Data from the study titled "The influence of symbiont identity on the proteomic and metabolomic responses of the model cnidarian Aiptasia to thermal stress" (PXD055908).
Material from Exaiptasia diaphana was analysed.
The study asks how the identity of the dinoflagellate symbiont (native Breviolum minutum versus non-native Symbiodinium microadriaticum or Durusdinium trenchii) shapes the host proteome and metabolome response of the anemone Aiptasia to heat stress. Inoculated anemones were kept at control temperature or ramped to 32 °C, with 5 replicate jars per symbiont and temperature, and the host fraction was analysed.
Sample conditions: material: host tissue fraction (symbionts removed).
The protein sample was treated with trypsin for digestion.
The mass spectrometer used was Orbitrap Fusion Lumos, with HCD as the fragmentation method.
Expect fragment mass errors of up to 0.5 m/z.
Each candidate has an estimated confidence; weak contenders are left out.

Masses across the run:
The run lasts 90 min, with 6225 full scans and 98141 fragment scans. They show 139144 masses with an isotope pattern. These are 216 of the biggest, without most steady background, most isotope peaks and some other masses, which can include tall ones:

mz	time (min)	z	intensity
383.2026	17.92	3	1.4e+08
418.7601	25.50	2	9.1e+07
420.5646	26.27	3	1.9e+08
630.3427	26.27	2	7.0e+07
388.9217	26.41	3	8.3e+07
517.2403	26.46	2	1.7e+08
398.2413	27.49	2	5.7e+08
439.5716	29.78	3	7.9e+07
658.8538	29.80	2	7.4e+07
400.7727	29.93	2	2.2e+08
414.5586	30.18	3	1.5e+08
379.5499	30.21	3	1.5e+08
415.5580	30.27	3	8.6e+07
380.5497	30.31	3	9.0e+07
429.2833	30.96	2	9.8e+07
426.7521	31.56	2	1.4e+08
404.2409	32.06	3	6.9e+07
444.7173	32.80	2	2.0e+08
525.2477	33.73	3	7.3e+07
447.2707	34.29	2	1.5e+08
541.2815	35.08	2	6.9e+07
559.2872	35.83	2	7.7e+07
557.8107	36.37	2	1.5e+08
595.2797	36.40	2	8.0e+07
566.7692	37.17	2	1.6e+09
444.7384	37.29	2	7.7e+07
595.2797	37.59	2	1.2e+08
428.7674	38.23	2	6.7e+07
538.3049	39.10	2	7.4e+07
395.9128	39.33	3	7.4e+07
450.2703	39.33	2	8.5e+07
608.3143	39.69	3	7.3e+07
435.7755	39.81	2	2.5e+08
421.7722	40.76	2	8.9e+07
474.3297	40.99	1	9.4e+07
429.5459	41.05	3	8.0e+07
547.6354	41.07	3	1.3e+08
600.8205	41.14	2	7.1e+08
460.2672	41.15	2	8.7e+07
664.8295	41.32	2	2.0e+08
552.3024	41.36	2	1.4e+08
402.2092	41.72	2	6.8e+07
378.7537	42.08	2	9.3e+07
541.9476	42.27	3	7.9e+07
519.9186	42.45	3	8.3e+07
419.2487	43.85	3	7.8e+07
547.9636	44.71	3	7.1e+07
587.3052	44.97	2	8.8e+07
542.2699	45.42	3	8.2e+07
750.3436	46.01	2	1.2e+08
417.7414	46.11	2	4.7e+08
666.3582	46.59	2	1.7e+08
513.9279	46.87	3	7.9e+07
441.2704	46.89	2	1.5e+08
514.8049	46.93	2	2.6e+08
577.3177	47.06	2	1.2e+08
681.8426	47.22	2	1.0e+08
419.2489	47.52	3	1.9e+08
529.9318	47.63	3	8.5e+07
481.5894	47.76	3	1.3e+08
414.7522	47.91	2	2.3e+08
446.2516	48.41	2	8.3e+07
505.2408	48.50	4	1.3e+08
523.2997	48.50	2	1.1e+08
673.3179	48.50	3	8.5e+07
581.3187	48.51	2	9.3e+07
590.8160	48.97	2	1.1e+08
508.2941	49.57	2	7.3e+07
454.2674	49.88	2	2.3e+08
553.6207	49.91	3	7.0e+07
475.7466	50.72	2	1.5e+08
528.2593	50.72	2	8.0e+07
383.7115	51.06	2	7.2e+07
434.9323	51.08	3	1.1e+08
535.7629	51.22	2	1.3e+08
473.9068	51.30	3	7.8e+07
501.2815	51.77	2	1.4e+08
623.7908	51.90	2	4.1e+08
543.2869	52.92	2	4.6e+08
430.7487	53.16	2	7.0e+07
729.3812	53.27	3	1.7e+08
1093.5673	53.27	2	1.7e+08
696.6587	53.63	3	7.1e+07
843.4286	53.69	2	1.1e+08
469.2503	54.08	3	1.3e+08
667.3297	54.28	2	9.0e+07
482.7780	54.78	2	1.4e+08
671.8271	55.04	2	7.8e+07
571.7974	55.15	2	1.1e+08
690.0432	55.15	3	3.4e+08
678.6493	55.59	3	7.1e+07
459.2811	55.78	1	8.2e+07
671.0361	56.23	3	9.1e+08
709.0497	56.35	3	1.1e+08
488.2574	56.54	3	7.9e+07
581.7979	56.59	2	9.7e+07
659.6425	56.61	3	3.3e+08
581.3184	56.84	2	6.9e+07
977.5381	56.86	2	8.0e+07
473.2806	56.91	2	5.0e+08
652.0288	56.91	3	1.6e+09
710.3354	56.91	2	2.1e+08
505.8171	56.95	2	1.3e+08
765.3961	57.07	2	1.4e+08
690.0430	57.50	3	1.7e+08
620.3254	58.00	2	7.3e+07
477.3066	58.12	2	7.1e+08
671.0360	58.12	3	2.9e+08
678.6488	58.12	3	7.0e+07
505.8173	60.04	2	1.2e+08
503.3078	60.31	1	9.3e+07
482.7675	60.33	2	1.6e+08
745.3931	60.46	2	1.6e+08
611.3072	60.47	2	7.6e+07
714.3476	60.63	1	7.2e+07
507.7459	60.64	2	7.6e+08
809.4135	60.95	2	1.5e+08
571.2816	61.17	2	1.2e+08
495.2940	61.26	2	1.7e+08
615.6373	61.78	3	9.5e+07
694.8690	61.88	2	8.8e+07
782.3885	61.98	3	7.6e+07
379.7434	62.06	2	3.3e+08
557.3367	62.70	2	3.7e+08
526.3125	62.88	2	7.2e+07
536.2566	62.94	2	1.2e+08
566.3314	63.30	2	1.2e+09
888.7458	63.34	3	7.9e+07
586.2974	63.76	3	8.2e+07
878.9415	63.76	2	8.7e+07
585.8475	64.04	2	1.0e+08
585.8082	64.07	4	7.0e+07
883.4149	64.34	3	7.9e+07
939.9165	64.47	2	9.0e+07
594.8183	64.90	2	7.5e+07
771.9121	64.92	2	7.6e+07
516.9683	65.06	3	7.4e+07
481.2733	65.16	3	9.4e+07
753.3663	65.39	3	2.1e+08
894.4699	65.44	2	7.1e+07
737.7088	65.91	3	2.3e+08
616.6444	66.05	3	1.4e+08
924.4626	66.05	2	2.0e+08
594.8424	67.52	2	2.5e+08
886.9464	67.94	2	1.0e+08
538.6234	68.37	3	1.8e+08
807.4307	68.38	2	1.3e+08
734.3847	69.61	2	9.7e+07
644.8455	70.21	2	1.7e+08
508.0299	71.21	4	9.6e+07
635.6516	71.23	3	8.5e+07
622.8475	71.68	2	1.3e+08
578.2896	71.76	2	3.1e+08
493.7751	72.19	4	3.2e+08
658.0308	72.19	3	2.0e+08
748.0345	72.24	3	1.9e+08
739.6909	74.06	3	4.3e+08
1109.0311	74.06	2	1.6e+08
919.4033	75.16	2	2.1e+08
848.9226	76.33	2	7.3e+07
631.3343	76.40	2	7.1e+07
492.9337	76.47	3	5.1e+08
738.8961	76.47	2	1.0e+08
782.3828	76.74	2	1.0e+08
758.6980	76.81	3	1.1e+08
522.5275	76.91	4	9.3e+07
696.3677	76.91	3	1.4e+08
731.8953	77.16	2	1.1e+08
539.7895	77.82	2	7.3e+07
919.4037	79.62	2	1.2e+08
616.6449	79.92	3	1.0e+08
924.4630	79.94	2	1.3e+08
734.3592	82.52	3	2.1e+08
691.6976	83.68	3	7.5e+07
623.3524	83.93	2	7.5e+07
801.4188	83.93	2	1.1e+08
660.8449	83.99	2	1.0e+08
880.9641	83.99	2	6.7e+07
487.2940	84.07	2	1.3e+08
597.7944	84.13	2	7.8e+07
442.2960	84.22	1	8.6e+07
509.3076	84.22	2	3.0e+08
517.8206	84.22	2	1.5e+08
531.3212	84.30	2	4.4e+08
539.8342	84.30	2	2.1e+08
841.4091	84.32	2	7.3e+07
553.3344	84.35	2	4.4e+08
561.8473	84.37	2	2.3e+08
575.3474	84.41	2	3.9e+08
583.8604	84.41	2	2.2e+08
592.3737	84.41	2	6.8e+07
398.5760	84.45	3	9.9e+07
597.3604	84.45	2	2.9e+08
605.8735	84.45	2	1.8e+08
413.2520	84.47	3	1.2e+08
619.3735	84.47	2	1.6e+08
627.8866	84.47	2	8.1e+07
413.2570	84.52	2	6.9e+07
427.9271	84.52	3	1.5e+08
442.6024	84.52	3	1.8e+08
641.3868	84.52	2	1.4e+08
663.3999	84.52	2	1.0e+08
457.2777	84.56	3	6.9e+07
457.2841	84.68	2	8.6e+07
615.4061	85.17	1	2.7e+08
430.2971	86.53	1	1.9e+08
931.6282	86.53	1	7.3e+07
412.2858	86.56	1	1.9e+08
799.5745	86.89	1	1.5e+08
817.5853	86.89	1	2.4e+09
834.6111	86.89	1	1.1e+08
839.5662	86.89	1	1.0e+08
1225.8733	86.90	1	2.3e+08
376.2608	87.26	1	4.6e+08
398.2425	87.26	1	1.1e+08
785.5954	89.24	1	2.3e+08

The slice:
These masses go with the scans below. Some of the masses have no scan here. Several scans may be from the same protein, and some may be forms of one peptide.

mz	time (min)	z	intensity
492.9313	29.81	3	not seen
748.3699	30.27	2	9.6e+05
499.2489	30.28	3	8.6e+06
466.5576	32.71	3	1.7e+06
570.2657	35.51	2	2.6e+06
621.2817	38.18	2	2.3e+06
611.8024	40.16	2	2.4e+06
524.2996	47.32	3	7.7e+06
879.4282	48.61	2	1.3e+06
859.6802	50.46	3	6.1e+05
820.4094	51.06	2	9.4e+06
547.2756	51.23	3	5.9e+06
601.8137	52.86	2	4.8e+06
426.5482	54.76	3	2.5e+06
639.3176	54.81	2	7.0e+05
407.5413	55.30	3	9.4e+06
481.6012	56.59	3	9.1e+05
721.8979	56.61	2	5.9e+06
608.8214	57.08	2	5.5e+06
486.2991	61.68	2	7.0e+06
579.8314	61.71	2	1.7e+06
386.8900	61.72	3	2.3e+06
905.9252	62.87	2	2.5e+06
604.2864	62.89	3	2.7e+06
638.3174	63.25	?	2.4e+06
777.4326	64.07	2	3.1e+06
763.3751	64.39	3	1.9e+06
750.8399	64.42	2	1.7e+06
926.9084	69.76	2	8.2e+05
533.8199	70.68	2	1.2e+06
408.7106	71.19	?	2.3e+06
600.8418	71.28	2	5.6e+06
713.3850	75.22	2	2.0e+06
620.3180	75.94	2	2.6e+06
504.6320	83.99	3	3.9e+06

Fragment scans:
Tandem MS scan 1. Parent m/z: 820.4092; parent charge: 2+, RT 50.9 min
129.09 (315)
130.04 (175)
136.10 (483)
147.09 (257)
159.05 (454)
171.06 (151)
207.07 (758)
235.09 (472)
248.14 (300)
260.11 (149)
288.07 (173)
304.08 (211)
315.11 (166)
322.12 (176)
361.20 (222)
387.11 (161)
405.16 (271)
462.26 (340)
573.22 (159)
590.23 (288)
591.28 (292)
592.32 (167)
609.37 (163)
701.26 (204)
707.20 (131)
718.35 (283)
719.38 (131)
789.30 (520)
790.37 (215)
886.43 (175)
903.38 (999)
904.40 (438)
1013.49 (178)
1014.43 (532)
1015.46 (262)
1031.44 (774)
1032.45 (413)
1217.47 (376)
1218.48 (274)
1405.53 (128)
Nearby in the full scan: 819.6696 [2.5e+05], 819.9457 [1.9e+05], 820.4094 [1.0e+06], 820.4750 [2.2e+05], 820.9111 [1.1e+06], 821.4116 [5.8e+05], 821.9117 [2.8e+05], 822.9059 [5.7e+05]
Fragment matches:
- y1-H2O, 129.09
- immonium Y, 136.10
- y1, 147.09
- immonium W, 159.05
- a2, 207.07
- b2, 235.09
- y2, 248.14
- b3-H2O, 304.08
- b3, 322.12
- y3, 361.20
- b4-H2O, 405.16
- y4, 462.26
- y5-NH3, 573.22
- y5, 590.23
- b5-H2O, 591.28
- y10^2+ or b5, 609.37
- y6-NH3, 701.26
- y6, 718.35
- y6 isotope, 719.38
- y7, 789.30
- y7 isotope, 790.37
- y8-NH3, 886.43
- y8, 903.38
- y8 isotope, 904.40
- y9-H2O, 1013.49
- y9-NH3, 1014.43
- y9-NH3 isotope, 1015.46
- y9, 1031.44
- y9 isotope, 1032.45
- y10, 1217.47
- y10 isotope, 1218.48
- y12, 1405.53
Likeliest peptide: AYSTWQNAQQTLTK (99%)

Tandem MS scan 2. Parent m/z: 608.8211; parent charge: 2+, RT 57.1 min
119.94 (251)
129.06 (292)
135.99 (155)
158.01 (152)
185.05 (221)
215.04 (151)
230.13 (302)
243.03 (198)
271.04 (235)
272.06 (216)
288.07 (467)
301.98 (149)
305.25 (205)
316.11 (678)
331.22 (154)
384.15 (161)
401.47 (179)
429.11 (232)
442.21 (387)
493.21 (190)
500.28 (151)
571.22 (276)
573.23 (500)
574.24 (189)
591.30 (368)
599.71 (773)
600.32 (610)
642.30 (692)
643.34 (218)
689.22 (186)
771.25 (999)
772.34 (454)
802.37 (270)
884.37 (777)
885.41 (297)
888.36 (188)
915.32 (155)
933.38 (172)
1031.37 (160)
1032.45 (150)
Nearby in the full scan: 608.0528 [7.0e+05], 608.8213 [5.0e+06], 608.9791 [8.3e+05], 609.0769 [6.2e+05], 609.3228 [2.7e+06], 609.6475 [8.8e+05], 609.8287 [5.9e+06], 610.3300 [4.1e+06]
Fragment matches:
- immonium F, 119.94
- a1 or y1-NH3, 158.01
- y2, 272.06
- b2-NH3, 316.11
- b3-NH3, 429.11
- y4, 442.21
- y5, 571.22
- parent-H2O^2+, 599.71
- y6, 642.30
- y6 isotope, 643.34
- y7, 771.25
- y7 isotope, 772.34
- y8, 884.37
- y8 isotope, 885.41
- y9, 1031.37
Likeliest peptide: [Carbamidomethyl]-QFLEAEGLPR (45%)

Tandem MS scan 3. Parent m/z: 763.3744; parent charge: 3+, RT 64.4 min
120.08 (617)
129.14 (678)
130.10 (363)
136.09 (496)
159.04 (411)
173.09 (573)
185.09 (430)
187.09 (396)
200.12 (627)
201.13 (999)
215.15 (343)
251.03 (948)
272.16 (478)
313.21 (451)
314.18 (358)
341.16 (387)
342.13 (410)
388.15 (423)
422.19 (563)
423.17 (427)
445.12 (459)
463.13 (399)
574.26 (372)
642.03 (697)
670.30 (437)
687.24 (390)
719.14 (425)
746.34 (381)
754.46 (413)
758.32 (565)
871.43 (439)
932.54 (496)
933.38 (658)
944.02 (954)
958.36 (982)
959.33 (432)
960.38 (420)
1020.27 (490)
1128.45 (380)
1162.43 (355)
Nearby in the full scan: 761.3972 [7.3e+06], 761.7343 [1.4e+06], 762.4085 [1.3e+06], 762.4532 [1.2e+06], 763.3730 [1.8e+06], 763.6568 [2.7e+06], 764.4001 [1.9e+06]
Fragment matches:
- y1-H2O, 129.14
- immonium W, 159.04
- a2, 173.09
- b2, 201.13
- y5, 719.14
- y16^2+, 944.02
- y9, 1162.43
Likeliest peptide: AESNPNAELTVSDLQEWEKK (90%)

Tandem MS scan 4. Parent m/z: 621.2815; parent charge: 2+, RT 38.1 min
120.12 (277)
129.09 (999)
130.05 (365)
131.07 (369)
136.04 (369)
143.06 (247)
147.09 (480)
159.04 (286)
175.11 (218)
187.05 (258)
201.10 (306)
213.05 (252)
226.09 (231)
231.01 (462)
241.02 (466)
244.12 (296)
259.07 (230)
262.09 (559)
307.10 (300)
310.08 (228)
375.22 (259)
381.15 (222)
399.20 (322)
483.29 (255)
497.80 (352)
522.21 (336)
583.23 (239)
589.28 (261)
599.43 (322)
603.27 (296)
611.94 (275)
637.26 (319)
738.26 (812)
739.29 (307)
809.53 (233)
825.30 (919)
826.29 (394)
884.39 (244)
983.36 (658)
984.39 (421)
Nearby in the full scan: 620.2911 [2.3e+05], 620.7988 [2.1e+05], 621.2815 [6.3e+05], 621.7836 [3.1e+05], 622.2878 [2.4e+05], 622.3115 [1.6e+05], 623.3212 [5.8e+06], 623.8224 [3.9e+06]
Fragment matches:
- immonium F, 120.12
- y1-H2O, 129.09
- y1, 147.09
- a2, 231.01
- b2-H2O, 241.02
- y2-H2O, 244.12
- b2, 259.07
- y2, 262.09
- y5-H2O^2+, 310.08
- y3, 375.22
- y9-H2O^2+, 483.29
- y4, 522.21
- y5, 637.26
- y6, 738.26
- y6 isotope, 739.29
- y7, 825.30
- y7 isotope, 826.29
- y9, 983.36
- y9 isotope, 984.39
Likeliest peptide: EEGTSTDFIDK (99%)

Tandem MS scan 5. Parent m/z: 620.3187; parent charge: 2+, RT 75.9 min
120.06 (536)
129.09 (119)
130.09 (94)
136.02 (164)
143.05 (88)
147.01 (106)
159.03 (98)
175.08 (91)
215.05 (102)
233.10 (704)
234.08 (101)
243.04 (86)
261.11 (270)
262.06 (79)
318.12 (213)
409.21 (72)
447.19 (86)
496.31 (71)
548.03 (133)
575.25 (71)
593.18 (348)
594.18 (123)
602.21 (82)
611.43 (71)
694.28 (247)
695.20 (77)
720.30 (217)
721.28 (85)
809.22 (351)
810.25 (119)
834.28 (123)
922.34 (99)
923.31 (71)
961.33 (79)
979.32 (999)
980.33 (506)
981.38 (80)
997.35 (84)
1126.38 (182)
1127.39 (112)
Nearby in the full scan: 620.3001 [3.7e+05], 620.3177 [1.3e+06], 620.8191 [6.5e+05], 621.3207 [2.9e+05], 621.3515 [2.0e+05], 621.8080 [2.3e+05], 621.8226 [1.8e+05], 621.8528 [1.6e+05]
Fragment matches:
- immonium F, 120.06
- y1-H2O, 129.09
- y1, 147.01
- a2, 233.10
- b2-H2O, 243.04
- b2, 261.11
- y2, 262.06
- b3, 318.12
- y3, 409.21
- y4, 496.31
- y5-H2O, 575.25
- y5, 593.18
- y5 isotope, 594.18
- parent-H2O^2+, 611.43
- y6, 694.28
- y6 isotope, 695.20
- y7, 809.22
- y7 isotope, 810.25
- y8, 922.34
- y8 isotope, 923.31
- y9-H2O, 961.33
- y9, 979.32
- y9 isotope, 980.33
- y10, 1126.38
- y10 isotope, 1127.39
Likeliest peptide: LFGLDTPSFDK (99%)

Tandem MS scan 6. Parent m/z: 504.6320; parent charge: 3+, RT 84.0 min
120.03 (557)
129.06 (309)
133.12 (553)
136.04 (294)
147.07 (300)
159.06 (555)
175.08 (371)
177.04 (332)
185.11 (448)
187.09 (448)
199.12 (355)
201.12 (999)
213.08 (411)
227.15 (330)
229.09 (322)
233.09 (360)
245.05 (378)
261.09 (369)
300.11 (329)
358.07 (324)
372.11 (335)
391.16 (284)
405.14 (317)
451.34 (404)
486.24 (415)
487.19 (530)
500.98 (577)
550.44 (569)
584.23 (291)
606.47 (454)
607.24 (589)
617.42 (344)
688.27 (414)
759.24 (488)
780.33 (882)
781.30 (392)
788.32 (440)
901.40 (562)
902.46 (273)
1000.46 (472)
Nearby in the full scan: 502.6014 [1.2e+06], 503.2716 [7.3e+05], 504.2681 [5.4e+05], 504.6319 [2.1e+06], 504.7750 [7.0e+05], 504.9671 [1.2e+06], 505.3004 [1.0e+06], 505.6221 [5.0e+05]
Fragment matches:
- a2, 159.06
- y1, 175.08
- b2, 187.09
- b3, 300.11
- y10^3+, 405.14
- y7^2+, 451.34
- y8^2+, 500.98
- y9^2+, 550.44
- y10^2+, 607.24
- y6, 788.32
- y7, 901.40
- y7 isotope, 902.46
- y8, 1000.46
Likeliest peptide: DAILVVLEELNKR (99%)

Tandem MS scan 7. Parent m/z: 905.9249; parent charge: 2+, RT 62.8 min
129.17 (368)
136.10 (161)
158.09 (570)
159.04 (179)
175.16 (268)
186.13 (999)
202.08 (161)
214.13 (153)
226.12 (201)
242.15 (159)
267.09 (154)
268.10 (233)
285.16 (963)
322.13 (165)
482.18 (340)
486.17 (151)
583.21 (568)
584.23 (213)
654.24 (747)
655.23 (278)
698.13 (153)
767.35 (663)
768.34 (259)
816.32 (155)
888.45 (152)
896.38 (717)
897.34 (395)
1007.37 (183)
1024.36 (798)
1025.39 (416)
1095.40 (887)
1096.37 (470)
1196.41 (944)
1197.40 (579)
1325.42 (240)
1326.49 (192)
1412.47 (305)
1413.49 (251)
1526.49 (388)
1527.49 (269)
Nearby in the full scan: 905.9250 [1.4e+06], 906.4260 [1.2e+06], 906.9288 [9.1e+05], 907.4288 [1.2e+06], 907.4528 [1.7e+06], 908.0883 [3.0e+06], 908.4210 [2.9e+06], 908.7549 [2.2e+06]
Fragment matches:
- a2, 158.09
- y1, 175.16
- b2, 186.13
- b3-H2O, 267.09
- b3-NH3, 268.10
- b3, 285.16
- y2, 322.13
- y3, 482.18
- b5, 486.17
- y4, 583.21
- y4 isotope, 584.23
- y5, 654.24
- y5 isotope, 655.23
- b7-H2O, 698.13
- y6, 767.35
- y6 isotope, 768.34
- y7, 896.38
- y8-NH3, 1007.37
- y8, 1024.36
- y8 isotope, 1025.39
- y9, 1095.40
- y9 isotope, 1096.37
- y10, 1196.41
- y10 isotope, 1197.40
- y11, 1325.42
- y11 isotope, 1326.49
- y12, 1412.47
- y12 isotope, 1413.49
- y13, 1526.49
- y13 isotope, 1527.49
Likeliest peptide: NAVNSETAQELATC[Carbamidomethyl]FR (99%)

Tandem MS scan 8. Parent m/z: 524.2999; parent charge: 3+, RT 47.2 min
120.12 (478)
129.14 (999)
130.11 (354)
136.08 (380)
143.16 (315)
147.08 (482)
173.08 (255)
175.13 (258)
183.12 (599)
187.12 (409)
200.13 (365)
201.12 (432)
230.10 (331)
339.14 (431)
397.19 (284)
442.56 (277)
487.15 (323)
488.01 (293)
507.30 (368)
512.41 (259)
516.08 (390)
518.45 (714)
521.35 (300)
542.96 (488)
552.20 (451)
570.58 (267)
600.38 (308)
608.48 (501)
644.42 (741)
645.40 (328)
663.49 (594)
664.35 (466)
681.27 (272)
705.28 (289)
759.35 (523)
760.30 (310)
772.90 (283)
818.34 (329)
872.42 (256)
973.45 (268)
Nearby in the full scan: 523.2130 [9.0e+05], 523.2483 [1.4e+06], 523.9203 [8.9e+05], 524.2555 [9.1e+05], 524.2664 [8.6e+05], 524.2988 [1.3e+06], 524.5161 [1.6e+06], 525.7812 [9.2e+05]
Fragment matches:
- y1-H2O, 129.14
- y1, 147.08
- a2, 200.13
- y8^2+, 487.15
- y4, 516.08
- parent-H2O^3+, 518.45
- y9^2+, 552.20
- y10^2+, 608.48
- y5, 644.42
- y5 isotope, 645.40
- b6-H2O, 681.27
- y6, 759.35
- y6 isotope, 760.30
- y7, 872.42
- y8, 973.45
Likeliest peptide: QVQIETLDQQLKK (99%)

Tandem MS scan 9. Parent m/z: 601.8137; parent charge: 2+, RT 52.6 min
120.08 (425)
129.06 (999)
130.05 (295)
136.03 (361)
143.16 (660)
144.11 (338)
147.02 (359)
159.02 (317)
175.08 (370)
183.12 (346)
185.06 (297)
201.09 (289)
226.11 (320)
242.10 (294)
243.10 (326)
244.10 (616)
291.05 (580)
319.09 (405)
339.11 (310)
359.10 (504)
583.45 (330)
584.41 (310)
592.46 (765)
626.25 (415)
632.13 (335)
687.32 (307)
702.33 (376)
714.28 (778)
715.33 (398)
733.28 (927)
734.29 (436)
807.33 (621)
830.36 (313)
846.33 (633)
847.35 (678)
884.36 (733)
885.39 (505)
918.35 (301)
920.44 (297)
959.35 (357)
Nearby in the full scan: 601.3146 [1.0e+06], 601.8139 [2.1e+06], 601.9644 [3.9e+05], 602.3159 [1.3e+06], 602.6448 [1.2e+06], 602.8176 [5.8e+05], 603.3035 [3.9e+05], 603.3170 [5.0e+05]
Fragment matches:
- immonium F, 120.08
- y1-H2O, 129.06
- y1, 147.02
- y2-H2O, 226.11
- y2, 244.10
- a2, 291.05
- b2, 319.09
- b3-NH3, 359.10
- parent-H2O^2+, 592.46
- y7, 714.28
- y7 isotope, 715.33
- y9, 884.36
- y9 isotope, 885.39
- b9, 959.35
Likeliest peptide: [Carbamidomethyl]-NFGIGGDIQPK (30%)

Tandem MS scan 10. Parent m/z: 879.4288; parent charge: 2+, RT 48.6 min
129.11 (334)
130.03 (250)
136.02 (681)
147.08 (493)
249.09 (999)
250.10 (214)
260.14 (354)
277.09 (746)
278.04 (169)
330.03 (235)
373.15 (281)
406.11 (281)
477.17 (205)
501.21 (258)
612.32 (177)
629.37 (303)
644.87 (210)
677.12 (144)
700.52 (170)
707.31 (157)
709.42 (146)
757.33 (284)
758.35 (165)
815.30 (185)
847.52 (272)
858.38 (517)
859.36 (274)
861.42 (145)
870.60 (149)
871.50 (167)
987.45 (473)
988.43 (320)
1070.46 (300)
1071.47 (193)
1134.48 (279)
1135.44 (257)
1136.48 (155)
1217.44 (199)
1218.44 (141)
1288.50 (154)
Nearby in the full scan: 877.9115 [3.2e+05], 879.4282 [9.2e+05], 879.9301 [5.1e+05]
Fragment matches:
- y1-H2O, 129.11
- y1, 147.08
- a2, 249.09
- y2, 260.14
- b2, 277.09
- y3, 373.15
- b3, 406.11
- b4, 477.17
- y4, 501.21
- y5-NH3, 612.32
- y5, 629.37
- y6, 757.33
- y6 isotope, 758.35
- y7, 858.38
- y7 isotope, 859.36
- parent-H2O^2+, 870.60
- y8, 987.45
- y8 isotope, 988.43
- y9, 1134.48
Likeliest peptide: YLEAM[Oxidation]M[Oxidation]ETQQQLIK (99%)

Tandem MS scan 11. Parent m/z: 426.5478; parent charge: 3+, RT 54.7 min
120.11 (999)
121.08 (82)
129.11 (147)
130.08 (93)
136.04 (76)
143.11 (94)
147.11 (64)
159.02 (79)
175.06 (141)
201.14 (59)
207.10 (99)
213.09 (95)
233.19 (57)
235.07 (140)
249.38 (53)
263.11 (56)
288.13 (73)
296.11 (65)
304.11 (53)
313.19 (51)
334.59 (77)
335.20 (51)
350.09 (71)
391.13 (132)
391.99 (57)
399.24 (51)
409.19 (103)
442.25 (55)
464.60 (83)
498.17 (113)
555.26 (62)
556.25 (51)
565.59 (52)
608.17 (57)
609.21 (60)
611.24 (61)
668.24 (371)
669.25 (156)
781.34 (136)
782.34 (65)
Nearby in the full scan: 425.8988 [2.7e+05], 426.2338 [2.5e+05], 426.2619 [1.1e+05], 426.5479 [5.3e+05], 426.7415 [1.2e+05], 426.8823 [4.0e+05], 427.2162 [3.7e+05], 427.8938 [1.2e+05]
Fragment matches:
- immonium F, 120.11
- y1, 175.06
- a2, 207.10
- b2, 235.07
- y2, 304.11
- b3, 350.09
- y6^2+ or b7^2+, 391.13
- y7^2+, 464.60
- y3, 498.17
- y4, 611.24
- y5, 668.24
- y5 isotope, 669.25
- y6, 781.34
- y6 isotope, 782.34
Likeliest peptide: FSDFLGLH[Carbamidomethyl]ER (85%)

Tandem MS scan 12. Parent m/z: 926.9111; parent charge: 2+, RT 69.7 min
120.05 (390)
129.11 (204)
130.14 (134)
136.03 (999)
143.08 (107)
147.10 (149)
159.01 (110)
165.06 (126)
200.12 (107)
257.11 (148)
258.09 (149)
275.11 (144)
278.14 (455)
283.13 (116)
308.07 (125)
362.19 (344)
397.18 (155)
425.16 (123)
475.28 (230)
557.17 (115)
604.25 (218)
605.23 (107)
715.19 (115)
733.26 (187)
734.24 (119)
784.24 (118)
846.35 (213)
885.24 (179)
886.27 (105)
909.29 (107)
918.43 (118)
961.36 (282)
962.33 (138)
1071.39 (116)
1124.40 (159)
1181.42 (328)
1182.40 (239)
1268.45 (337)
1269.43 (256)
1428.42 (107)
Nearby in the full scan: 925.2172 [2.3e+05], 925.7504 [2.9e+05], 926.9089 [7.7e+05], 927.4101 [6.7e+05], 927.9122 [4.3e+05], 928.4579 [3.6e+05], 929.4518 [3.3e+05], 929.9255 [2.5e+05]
Fragment matches:
- immonium F, 120.05
- y1-H2O, 129.11
- immonium Y, 136.03
- y1, 147.10
- y2-H2O, 257.11
- y2-NH3, 258.09
- y2, 275.11
- b3, 278.14
- y3, 362.19
- a4, 397.18
- b4, 425.16
- y4, 475.28
- a5, 557.17
- y5, 604.25
- y5 isotope, 605.23
- y6-H2O or y12^2+, 715.19
- y6, 733.26
- y7, 846.35
- y8, 961.36
- y8 isotope, 962.33
- y9, 1124.40
- y10, 1181.42
- y10 isotope, 1182.40
- y11, 1268.45
- y11 isotope, 1269.43
- y12, 1428.42
Likeliest peptide: GGYFC[Carbamidomethyl]SGYDLEELSQK (99%)

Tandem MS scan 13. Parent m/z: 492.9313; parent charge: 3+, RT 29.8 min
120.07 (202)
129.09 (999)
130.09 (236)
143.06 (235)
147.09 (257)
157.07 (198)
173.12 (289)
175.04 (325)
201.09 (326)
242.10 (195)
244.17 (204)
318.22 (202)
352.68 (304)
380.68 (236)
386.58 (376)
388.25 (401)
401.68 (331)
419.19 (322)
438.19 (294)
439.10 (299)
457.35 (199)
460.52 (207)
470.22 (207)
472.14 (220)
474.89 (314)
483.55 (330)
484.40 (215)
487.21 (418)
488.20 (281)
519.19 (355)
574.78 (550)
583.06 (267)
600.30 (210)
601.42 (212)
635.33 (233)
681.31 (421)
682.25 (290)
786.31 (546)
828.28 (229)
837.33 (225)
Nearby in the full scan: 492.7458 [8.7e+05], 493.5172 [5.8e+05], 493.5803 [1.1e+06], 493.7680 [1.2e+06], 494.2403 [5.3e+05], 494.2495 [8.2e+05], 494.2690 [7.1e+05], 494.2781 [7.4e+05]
Fragment matches:
- y1-H2O, 157.07
- y1, 175.04
- y4^2+ or b6^3+, 244.17
- y3, 388.25
- b7^2+ or y7^2+, 439.10
- y4-NH3, 470.22
- y5, 600.30
- b5, 601.42
Likeliest peptide: LHHNVEM[Oxidation]LVVNR (99%)

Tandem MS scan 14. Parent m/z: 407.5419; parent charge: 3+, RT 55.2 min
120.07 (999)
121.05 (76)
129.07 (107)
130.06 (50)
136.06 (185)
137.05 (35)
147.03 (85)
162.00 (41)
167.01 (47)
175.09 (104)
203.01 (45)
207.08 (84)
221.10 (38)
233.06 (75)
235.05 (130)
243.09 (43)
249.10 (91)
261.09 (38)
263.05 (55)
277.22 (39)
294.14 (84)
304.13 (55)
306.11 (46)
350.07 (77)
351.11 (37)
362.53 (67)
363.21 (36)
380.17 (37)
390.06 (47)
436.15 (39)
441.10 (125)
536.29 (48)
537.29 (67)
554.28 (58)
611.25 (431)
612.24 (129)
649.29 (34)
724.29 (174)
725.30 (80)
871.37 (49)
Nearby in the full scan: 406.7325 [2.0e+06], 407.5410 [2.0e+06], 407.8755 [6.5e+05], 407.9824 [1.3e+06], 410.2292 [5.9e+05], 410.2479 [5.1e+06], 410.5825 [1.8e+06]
Against scan 11, the neutral mass is about 57.02 Da lighter. The peaks in common include scan 11's b2, b3, y1 and y2. Shifted by that mass, divided by the ion's charge: scan 11's y3 to 441.10, y4 to 554.28, y5 to 611.25, y6 to 724.29, y7^2+ to 436.15.
Fragment matches:
- immonium F, 120.07
- y1, 175.09
- a2, 207.08
- y3^2+, 221.10
- b2, 235.05
- b4^2+, 249.10
- y2, 304.13
- b3, 350.07
- y7^2+, 436.15
- y3, 441.10
- y4-H2O, 536.29
- y4, 554.28
- y5, 611.25
- y5 isotope, 612.24
- b6-H2O, 649.29
- y6, 724.29
- y6 isotope, 725.30
- y7, 871.37
Likeliest peptide: FSDFLGLHER (99%)

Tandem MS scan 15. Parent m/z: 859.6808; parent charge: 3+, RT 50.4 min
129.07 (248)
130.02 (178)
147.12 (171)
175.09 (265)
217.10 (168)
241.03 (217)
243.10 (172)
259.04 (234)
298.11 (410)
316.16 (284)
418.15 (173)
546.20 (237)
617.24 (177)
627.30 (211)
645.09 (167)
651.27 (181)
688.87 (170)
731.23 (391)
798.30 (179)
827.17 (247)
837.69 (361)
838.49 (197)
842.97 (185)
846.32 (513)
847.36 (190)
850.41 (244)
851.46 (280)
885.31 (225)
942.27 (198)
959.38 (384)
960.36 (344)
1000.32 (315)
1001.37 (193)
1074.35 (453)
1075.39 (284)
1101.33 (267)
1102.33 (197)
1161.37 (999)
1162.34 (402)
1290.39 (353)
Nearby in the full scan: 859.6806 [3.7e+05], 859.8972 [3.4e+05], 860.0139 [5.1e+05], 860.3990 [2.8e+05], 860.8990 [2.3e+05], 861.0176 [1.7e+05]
Fragment matches:
- y1-H2O, 129.07
- y1, 147.12
- b2-H2O, 241.03
- y2-NH3, 243.10
- b2, 259.04
- a5, 617.24
- b5, 645.09
- y5, 651.27
- y6, 798.30
- b14-H2O^2+, 837.69
- y7, 885.31
- b8-H2O, 942.27
- y8, 1000.32
- y8 isotope, 1001.37
- y9, 1101.33
- y9 isotope, 1102.33
Likeliest peptide: EEEKEAEDEEEETDSFDM[Oxidation]EIK (90%)

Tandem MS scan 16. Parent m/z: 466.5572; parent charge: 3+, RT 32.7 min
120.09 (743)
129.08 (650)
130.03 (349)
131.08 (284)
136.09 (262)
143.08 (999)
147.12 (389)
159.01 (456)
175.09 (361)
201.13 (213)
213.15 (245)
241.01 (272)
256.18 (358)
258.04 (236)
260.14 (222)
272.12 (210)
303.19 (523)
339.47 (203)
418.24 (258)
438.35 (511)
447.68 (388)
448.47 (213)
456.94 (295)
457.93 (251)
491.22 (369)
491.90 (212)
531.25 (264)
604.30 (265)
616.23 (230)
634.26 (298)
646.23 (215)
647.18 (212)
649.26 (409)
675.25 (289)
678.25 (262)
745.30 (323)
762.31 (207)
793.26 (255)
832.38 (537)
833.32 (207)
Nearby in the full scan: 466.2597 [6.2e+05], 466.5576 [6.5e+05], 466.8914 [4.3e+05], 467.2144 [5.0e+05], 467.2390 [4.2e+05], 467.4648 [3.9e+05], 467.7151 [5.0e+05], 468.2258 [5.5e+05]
Compared with scan 4, the neutral mass is about 156.10 Da heavier. Moved by the same mass: that scan's y1 to 303.19 (y2 here), y2 to 418.24 (y3 here), y3 to 531.25 (y4 here), y4 to 678.25 (y5 here), y5 to 793.26 (y6 here).
Fragment matches:
- immonium F, 120.09
- y1, 175.09
- b2-H2O, 241.01
- y2, 303.19
- y3, 418.24
- y7^2+, 447.68
- y4, 531.25
- y5, 678.25
- y6, 793.26
Likeliest peptide: EEGTSTDFIDKR (99%)

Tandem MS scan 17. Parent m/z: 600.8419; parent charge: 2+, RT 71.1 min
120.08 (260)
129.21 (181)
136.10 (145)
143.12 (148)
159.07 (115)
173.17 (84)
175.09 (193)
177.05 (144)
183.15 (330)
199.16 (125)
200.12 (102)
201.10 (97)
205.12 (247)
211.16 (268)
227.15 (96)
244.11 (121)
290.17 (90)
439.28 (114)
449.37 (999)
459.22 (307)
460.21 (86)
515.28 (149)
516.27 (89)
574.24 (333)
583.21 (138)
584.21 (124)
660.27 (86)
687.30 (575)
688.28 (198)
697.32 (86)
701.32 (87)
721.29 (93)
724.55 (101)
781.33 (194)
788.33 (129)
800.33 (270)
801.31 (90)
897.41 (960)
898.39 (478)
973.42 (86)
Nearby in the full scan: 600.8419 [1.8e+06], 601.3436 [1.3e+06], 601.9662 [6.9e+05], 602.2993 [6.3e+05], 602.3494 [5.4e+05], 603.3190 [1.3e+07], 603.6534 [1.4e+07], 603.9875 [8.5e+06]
Fragment matches:
- y1, 175.09
- a2, 177.05
- b2, 205.12
- y9^2+, 449.37
- y5, 459.22
- y5 isotope, 460.21
- y6, 574.24
- y7, 687.30
- y7 isotope, 688.28
- b8-H2O, 781.33
- y8, 800.33
- y8 isotope, 801.31
- y9, 897.41
- y9 isotope, 898.39
Likeliest peptide: FGVPLLDGGAVR (99%)

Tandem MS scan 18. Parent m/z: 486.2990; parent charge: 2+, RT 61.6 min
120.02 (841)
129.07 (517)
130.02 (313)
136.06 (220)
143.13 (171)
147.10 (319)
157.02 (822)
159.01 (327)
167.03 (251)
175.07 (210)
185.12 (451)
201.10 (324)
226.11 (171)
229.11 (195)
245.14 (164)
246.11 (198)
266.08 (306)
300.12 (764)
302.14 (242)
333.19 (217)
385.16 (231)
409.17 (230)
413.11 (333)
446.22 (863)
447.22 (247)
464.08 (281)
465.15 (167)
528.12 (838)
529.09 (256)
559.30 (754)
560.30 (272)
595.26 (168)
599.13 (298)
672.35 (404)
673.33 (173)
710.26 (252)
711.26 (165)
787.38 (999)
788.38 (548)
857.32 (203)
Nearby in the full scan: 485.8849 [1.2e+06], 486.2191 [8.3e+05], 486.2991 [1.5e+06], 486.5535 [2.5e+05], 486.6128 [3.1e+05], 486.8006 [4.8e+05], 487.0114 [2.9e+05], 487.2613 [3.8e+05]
Fragment matches:
- a2 or y1-H2O, 157.02
- b2-H2O, 167.03
- y1, 175.07
- b2, 185.12
- b3, 300.12
- y3, 333.19
- a4 or y7-H2O^2+, 385.16
- b4, 413.11
- y4, 446.22
- y4 isotope, 447.22
- y5, 559.30
- y5 isotope, 560.30
- y6, 672.35
- y6 isotope, 673.33
- y7, 787.38
- y7 isotope, 788.38
Likeliest peptide: ALDLIITGR (99%)

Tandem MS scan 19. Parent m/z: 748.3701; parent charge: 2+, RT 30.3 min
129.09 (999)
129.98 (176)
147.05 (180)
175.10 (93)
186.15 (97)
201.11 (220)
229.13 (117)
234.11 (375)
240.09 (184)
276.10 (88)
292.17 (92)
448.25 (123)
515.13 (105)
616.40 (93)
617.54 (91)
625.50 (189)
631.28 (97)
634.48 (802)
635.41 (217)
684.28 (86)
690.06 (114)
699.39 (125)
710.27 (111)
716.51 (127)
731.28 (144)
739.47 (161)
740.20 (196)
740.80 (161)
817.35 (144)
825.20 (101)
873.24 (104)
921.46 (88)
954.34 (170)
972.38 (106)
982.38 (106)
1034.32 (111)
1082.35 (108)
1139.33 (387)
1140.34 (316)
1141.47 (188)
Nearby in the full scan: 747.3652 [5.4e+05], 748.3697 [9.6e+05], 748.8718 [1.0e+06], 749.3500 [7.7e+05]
Fragment matches:
- y1-H2O, 129.09
- y1, 147.05
- a2, 201.11
- b2, 229.13
- y2, 234.11
- y4, 448.25
- y11^2+, 634.48
- y6, 710.27
- parent-H2O^2+, 739.47
- y7, 825.20
- y8, 954.34
- y9, 1082.35
- y10, 1139.33
- y10 isotope, 1140.34
Likeliest peptide: VEKGQEDFDTISK (99%)

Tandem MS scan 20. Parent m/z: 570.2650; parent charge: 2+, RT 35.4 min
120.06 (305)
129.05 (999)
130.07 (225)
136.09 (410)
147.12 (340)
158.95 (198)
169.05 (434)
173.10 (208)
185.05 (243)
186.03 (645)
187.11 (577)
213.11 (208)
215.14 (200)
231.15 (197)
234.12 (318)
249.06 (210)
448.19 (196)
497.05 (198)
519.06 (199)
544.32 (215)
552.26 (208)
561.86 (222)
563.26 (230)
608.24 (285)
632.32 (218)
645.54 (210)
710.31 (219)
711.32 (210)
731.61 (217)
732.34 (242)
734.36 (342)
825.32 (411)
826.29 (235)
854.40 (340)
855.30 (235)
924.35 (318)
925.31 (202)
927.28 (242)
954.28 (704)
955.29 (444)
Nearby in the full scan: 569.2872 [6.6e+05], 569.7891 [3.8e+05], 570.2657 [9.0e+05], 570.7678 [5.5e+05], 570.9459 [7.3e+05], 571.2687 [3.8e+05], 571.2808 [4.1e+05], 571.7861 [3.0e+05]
Relative to scan 19, the neutral mass is about 356.21 Da lighter. Recurring here: scan 19's y1, y2, y4, y6, y7 and y8.
Fragment matches:
- immonium F, 120.06
- y1-H2O, 129.05
- y1, 147.12
- b2-NH3, 169.05
- b2, 186.03
- y2, 234.12
- y4, 448.19
- y5, 563.26
- y6, 710.31
- y7, 825.32
- y7 isotope, 826.29
- y8, 954.28
- y8 isotope, 955.29
Likeliest peptide: GQEDFDTISK (99%)

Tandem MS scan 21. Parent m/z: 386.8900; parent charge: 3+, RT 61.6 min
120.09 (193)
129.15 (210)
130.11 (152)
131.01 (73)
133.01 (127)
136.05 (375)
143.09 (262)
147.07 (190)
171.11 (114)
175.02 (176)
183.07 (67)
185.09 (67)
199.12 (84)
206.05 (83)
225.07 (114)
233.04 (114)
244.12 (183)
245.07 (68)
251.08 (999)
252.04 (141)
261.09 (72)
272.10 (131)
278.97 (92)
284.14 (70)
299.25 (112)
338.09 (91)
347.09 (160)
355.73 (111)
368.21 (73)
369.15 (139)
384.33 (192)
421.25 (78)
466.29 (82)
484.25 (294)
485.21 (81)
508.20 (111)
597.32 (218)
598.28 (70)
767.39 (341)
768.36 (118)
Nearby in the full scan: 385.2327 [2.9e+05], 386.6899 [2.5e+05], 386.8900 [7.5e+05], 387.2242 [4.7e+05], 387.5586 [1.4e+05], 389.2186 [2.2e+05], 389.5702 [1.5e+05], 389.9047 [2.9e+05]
Fragment matches:
- y1-H2O, 129.15
- immonium Y, 136.05
- y1, 147.07
- a2, 251.08
- b2-H2O, 261.09
- b2, 278.97
- y5^2+, 299.25
- b6^2+, 338.09
- y3, 347.09
- y6^2+, 355.73
- y7^2+, 384.33
- a4, 421.25
- y4, 484.25
- y4 isotope, 485.21
- y5, 597.32
- y5 isotope, 598.28
- y7, 767.39
- y7 isotope, 768.36
Likeliest peptide: DYIGLIHSIK (99%)

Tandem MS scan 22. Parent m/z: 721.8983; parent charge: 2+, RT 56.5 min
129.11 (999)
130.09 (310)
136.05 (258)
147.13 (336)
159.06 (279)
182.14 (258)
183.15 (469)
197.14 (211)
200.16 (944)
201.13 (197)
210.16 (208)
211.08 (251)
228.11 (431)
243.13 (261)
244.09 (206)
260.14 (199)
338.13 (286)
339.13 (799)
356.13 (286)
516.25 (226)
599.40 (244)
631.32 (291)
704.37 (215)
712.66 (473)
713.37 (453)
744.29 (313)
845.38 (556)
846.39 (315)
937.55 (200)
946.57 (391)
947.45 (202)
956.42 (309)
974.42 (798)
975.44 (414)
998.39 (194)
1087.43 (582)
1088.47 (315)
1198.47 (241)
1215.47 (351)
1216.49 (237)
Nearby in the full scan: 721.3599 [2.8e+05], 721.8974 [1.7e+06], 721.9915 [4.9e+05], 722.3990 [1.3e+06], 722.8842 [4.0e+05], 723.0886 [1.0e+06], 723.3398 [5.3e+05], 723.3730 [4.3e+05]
Relative to scan 8, this peptide measures about 128.10 Da lighter. Shared peaks include scan 8's y1. Moved by the same mass: that scan's y5 to 516.25 (y4 here), y6 to 631.32 (y5 here), y7 to 744.29 (y6 here), y8 to 845.38 (y7 here).
Fragment matches:
- y1-H2O, 129.11
- y1, 147.13
- a2, 200.16
- b2-H2O, 210.16
- b2-NH3, 211.08
- b2, 228.11
- y2-NH3, 243.13
- y2, 260.14
- b3-H2O, 338.13
- b3-NH3, 339.13
- b3, 356.13
- y4, 516.25
- y10-H2O^2+, 599.40
- y5, 631.32
- parent-H2O^2+, 712.66
- y6, 744.29
- y7, 845.38
- y7 isotope, 846.39
- y8, 974.42
- y8 isotope, 975.44
- y9, 1087.43
- y9 isotope, 1088.47
- y10-NH3, 1198.47
- y10, 1215.47
- y10 isotope, 1216.49
Likeliest peptide: QVQIETLDQQLK (99%)

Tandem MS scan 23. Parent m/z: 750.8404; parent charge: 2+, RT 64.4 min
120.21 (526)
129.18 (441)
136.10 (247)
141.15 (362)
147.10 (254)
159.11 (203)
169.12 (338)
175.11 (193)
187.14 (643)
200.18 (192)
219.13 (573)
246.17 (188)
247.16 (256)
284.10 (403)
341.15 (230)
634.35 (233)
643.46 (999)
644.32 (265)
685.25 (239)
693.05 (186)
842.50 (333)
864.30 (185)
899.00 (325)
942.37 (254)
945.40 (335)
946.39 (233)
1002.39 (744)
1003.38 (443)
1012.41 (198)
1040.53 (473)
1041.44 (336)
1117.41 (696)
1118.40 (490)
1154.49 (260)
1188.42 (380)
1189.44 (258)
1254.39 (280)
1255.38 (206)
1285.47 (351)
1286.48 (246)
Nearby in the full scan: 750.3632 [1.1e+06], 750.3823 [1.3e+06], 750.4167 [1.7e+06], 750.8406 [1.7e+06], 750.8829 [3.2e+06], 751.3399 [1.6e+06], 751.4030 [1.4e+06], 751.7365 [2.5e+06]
Fragment matches:
- y1-H2O, 129.18
- y1, 147.10
- a2, 219.13
- b2, 247.16
- y7, 864.30
- y11, 1254.39
- y11 isotope, 1255.38
Likeliest peptide: FVADGFLDEEAC[Carbamidomethyl]K (65%)

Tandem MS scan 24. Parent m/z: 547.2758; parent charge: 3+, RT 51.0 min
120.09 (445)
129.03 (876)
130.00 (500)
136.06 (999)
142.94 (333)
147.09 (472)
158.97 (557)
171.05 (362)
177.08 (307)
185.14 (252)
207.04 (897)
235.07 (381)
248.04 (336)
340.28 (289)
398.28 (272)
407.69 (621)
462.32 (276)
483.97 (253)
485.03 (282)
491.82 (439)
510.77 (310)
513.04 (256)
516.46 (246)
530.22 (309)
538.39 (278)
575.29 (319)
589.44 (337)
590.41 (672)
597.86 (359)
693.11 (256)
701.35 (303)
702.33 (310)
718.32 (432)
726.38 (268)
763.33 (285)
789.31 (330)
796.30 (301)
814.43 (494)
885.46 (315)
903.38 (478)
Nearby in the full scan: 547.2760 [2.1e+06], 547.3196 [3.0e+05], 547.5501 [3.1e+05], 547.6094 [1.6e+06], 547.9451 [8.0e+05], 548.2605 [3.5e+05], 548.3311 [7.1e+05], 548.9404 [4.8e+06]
The same neutral mass as scan 1, in a different charge state and at about the same time. The peaks in common include that scan's b2, y1, y2, y4, y5, y6, y7 and y8.
Fragment matches:
- y1-H2O, 129.03
- immonium Y, 136.06
- y1, 147.09
- immonium W, 158.97
- a2, 207.04
- b2, 235.07
- y2, 248.04
- y4, 462.32
- y9^2+, 516.46
- y5, 590.41
- y6, 718.32
- y7, 789.31
- y8, 903.38
Likeliest peptide: AYSTWQNAQQTLTK (99%)

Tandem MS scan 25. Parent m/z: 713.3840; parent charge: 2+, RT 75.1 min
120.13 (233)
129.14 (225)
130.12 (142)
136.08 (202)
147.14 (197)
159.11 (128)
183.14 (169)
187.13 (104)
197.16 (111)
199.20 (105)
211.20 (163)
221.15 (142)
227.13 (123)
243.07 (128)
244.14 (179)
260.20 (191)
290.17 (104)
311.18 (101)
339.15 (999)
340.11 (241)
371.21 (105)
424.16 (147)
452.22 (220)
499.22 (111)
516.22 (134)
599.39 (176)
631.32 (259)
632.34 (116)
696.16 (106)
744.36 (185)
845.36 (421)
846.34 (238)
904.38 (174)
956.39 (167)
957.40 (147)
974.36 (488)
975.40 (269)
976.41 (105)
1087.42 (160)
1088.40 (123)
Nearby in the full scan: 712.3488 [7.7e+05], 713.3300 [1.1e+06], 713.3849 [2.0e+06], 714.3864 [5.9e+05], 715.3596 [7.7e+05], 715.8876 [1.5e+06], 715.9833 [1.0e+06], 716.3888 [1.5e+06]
Relative to scan 22, the neutral mass is about 17.03 Da lighter. Shared peaks include that scan's y1, y2, y4, y5, y6, y7 and y8. Moved by the same mass: that scan's b2 to 211.20, b3 to 339.15.
Fragment matches:
- y1-H2O, 129.14
- y1, 147.14
- a2, 183.14
- b2, 211.20
- y2-NH3, 243.07
- y2, 260.20
- a3, 311.18
- b3, 339.15
- y3-NH3, 371.21
- a4, 424.16
- b4, 452.22
- y4-NH3, 499.22
- y4, 516.22
- y5, 631.32
- y5 isotope, 632.34
- y6, 744.36
- y7, 845.36
- y7 isotope, 846.34
- y8, 974.36
- y8 isotope, 975.40
Likeliest peptide: [Gln->pyro-Glu]-QVQIETLDQQLK (99%)

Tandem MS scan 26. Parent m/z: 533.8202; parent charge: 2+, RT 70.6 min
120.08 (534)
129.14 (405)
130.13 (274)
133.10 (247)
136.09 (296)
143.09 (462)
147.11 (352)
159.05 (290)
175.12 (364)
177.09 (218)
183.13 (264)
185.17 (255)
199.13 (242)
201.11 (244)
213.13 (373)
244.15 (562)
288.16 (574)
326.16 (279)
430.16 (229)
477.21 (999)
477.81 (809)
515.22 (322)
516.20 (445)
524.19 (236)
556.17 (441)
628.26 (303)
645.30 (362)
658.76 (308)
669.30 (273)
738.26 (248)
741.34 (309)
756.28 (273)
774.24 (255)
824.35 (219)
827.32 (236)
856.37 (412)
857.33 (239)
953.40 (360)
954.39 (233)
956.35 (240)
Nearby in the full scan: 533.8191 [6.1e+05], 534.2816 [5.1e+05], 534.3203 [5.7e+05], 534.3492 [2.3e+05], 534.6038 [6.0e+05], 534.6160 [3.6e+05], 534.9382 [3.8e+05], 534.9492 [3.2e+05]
Fragment matches:
- y1, 147.11
- immonium W, 159.05
- a2, 183.13
- y2, 244.15
- b3, 326.16
- y3, 430.16
- y8^2+, 477.21
- y5, 628.26
- y6, 741.34
- y7, 856.37
- y7 isotope, 857.33
- y8, 953.40
- y8 isotope, 954.39
Likeliest peptide: IPDIVVWPK (99%)

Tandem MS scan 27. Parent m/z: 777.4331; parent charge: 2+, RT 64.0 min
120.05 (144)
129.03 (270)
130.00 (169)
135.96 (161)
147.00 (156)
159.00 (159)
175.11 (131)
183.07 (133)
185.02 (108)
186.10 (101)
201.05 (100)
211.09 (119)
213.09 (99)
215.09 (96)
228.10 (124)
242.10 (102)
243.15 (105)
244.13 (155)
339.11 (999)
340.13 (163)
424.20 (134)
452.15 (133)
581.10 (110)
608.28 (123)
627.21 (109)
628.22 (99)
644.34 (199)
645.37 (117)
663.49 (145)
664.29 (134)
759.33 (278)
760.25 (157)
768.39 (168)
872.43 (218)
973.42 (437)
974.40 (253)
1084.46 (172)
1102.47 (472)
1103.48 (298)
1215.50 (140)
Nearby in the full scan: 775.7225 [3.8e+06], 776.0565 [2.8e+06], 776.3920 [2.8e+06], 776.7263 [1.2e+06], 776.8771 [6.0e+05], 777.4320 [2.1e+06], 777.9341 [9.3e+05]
Relative to scan 8, this peptide measures about 17.03 Da lighter. The peaks in common include scan 8's y1, y5, y6, y7, y8 and y10^2+.
Fragment matches:
- y1-H2O, 129.03
- y1, 147.00
- a2, 183.07
- b2, 211.09
- b3, 339.11
- a4, 424.20
- b4, 452.15
- b5, 581.10
- y10^2+, 608.28
- y5-NH3, 627.21
- y5, 644.34
- y6, 759.33
- y6 isotope, 760.25
- parent-H2O^2+, 768.39
- y7, 872.43
- y8, 973.42
- y8 isotope, 974.40
- y9-H2O, 1084.46
- y9, 1102.47
- y9 isotope, 1103.48
- y10, 1215.50
Likeliest peptide: [Gln->pyro-Glu]-QVQIETLDQQLKK (99%)

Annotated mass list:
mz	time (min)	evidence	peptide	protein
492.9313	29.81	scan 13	LHHNVEM[Oxidation]LVVNR	Sorting nexin-2 (A0A913Y7U5)
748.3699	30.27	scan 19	VEKGQEDFDTISK	Sorting nexin-2 (A0A913Y7U5)
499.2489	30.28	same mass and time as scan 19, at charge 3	VEKGQEDFDTISK	Sorting nexin-2 (A0A913Y7U5)
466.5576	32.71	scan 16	EEGTSTDFIDKR	Sorting nexin-2 (A0A913Y7U5)
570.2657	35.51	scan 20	GQEDFDTISK	Sorting nexin-2 (A0A913Y7U5)
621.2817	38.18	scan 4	EEGTSTDFIDK	Sorting nexin-2 (A0A913Y7U5)
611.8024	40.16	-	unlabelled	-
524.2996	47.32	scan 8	QVQIETLDQQLKK	Sorting nexin-2 (A0A913Y7U5)
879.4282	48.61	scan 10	YLEAM[Oxidation]M[Oxidation]ETQQQLIK	Sorting nexin-2 (A0A913Y7U5)
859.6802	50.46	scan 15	EEEKEAEDEEEETDSFDM[Oxidation]EIK	Sorting nexin-2 (A0A913Y7U5)
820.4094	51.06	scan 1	AYSTWQNAQQTLTK	Sorting nexin-2 (A0A913Y7U5)
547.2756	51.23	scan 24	AYSTWQNAQQTLTK	Sorting nexin-2 (A0A913Y7U5)
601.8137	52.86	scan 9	[Carbamidomethyl]-NFGIGGDIQPK (only a guess)	60S ribosomal protein L7a (A0A913YCB9), if the peptide is right
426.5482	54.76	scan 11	FSDFLGLH[Carbamidomethyl]ER	Sorting nexin-2 (A0A913Y7U5)
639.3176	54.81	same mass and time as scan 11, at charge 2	FSDFLGLH[Carbamidomethyl]ER	Sorting nexin-2 (A0A913Y7U5)
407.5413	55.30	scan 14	FSDFLGLHER	Sorting nexin-2 (A0A913Y7U5)
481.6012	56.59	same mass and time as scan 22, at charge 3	QVQIETLDQQLK	Sorting nexin-2 (A0A913Y7U5)
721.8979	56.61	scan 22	QVQIETLDQQLK	Sorting nexin-2 (A0A913Y7U5)
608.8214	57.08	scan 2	[Carbamidomethyl]-QFLEAEGLPR (only a guess)	Sorting nexin-2 (A0A913Y7U5), if the peptide is right
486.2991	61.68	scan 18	ALDLIITGR	Enoyl-CoA hydratase (A0A913XY50)
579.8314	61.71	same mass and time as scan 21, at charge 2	DYIGLIHSIK	Sorting nexin-2 (A0A913Y7U5)
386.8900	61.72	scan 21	DYIGLIHSIK	Sorting nexin-2 (A0A913Y7U5)
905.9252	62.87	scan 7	NAVNSETAQELATC[Carbamidomethyl]FR	Enoyl-CoA hydratase (A0A913XY50)
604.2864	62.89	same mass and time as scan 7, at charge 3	NAVNSETAQELATC[Carbamidomethyl]FR	Enoyl-CoA hydratase (A0A913XY50)
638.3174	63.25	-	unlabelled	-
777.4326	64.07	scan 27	[Gln->pyro-Glu]-QVQIETLDQQLKK	Sorting nexin-2 (A0A913Y7U5)
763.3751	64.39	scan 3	AESNPNAELTVSDLQEWEKK	Cyclase (A0A913XEX0)
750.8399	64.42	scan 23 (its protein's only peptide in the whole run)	FVADGFLDEEAC[Carbamidomethyl]K (uncertain)	procollagen-proline 3-dioxygenase (A0A913XK38), if the peptide is right (rests on one peptide)
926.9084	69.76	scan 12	GGYFC[Carbamidomethyl]SGYDLEELSQK	Enoyl-CoA hydratase (A0A913XY50)
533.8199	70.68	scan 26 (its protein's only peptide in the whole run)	IPDIVVWPK	Alkylglycerone-phosphate synthase (A0A913XLM2) (rests on one peptide)
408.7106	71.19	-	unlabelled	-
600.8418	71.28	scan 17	FGVPLLDGGAVR	Enoyl-CoA hydratase (A0A913XY50)
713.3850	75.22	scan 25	[Gln->pyro-Glu]-QVQIETLDQQLK	Sorting nexin-2 (A0A913Y7U5)
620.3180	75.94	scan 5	LFGLDTPSFDK	Cyclase (A0A913XEX0)
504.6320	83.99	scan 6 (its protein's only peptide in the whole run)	DAILVVLEELNKR	Vacuolar protein-sorting-associated protein 25 (A0A913XN02) (rests on one peptide)

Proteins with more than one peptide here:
- Scans 1, 4, 8, 10, 11, 13, 14, 15, 16, 19, 20, 21, 22, 24, 25 and 27: 12 peptides of Sorting nexin-2 (A0A913Y7U5). These scans cover residues 85-105, 144-153, 184-195, 270-294, 355-364, 373-386, 417-429 and 453-466 of its 479 residues. Scan 2 may belong here too.
- Scans 3 and 5: 2 peptides of Cyclase (A0A913XEX0). These scans cover residues 113-132 and 191-201 of its 288 residues.
- Scans 7, 12, 17 and 18: 4 peptides of Enoyl-CoA hydratase (A0A913XY50). These scans cover residues 50-65, 82-97, 164-175 and 185-193 of its 294 residues.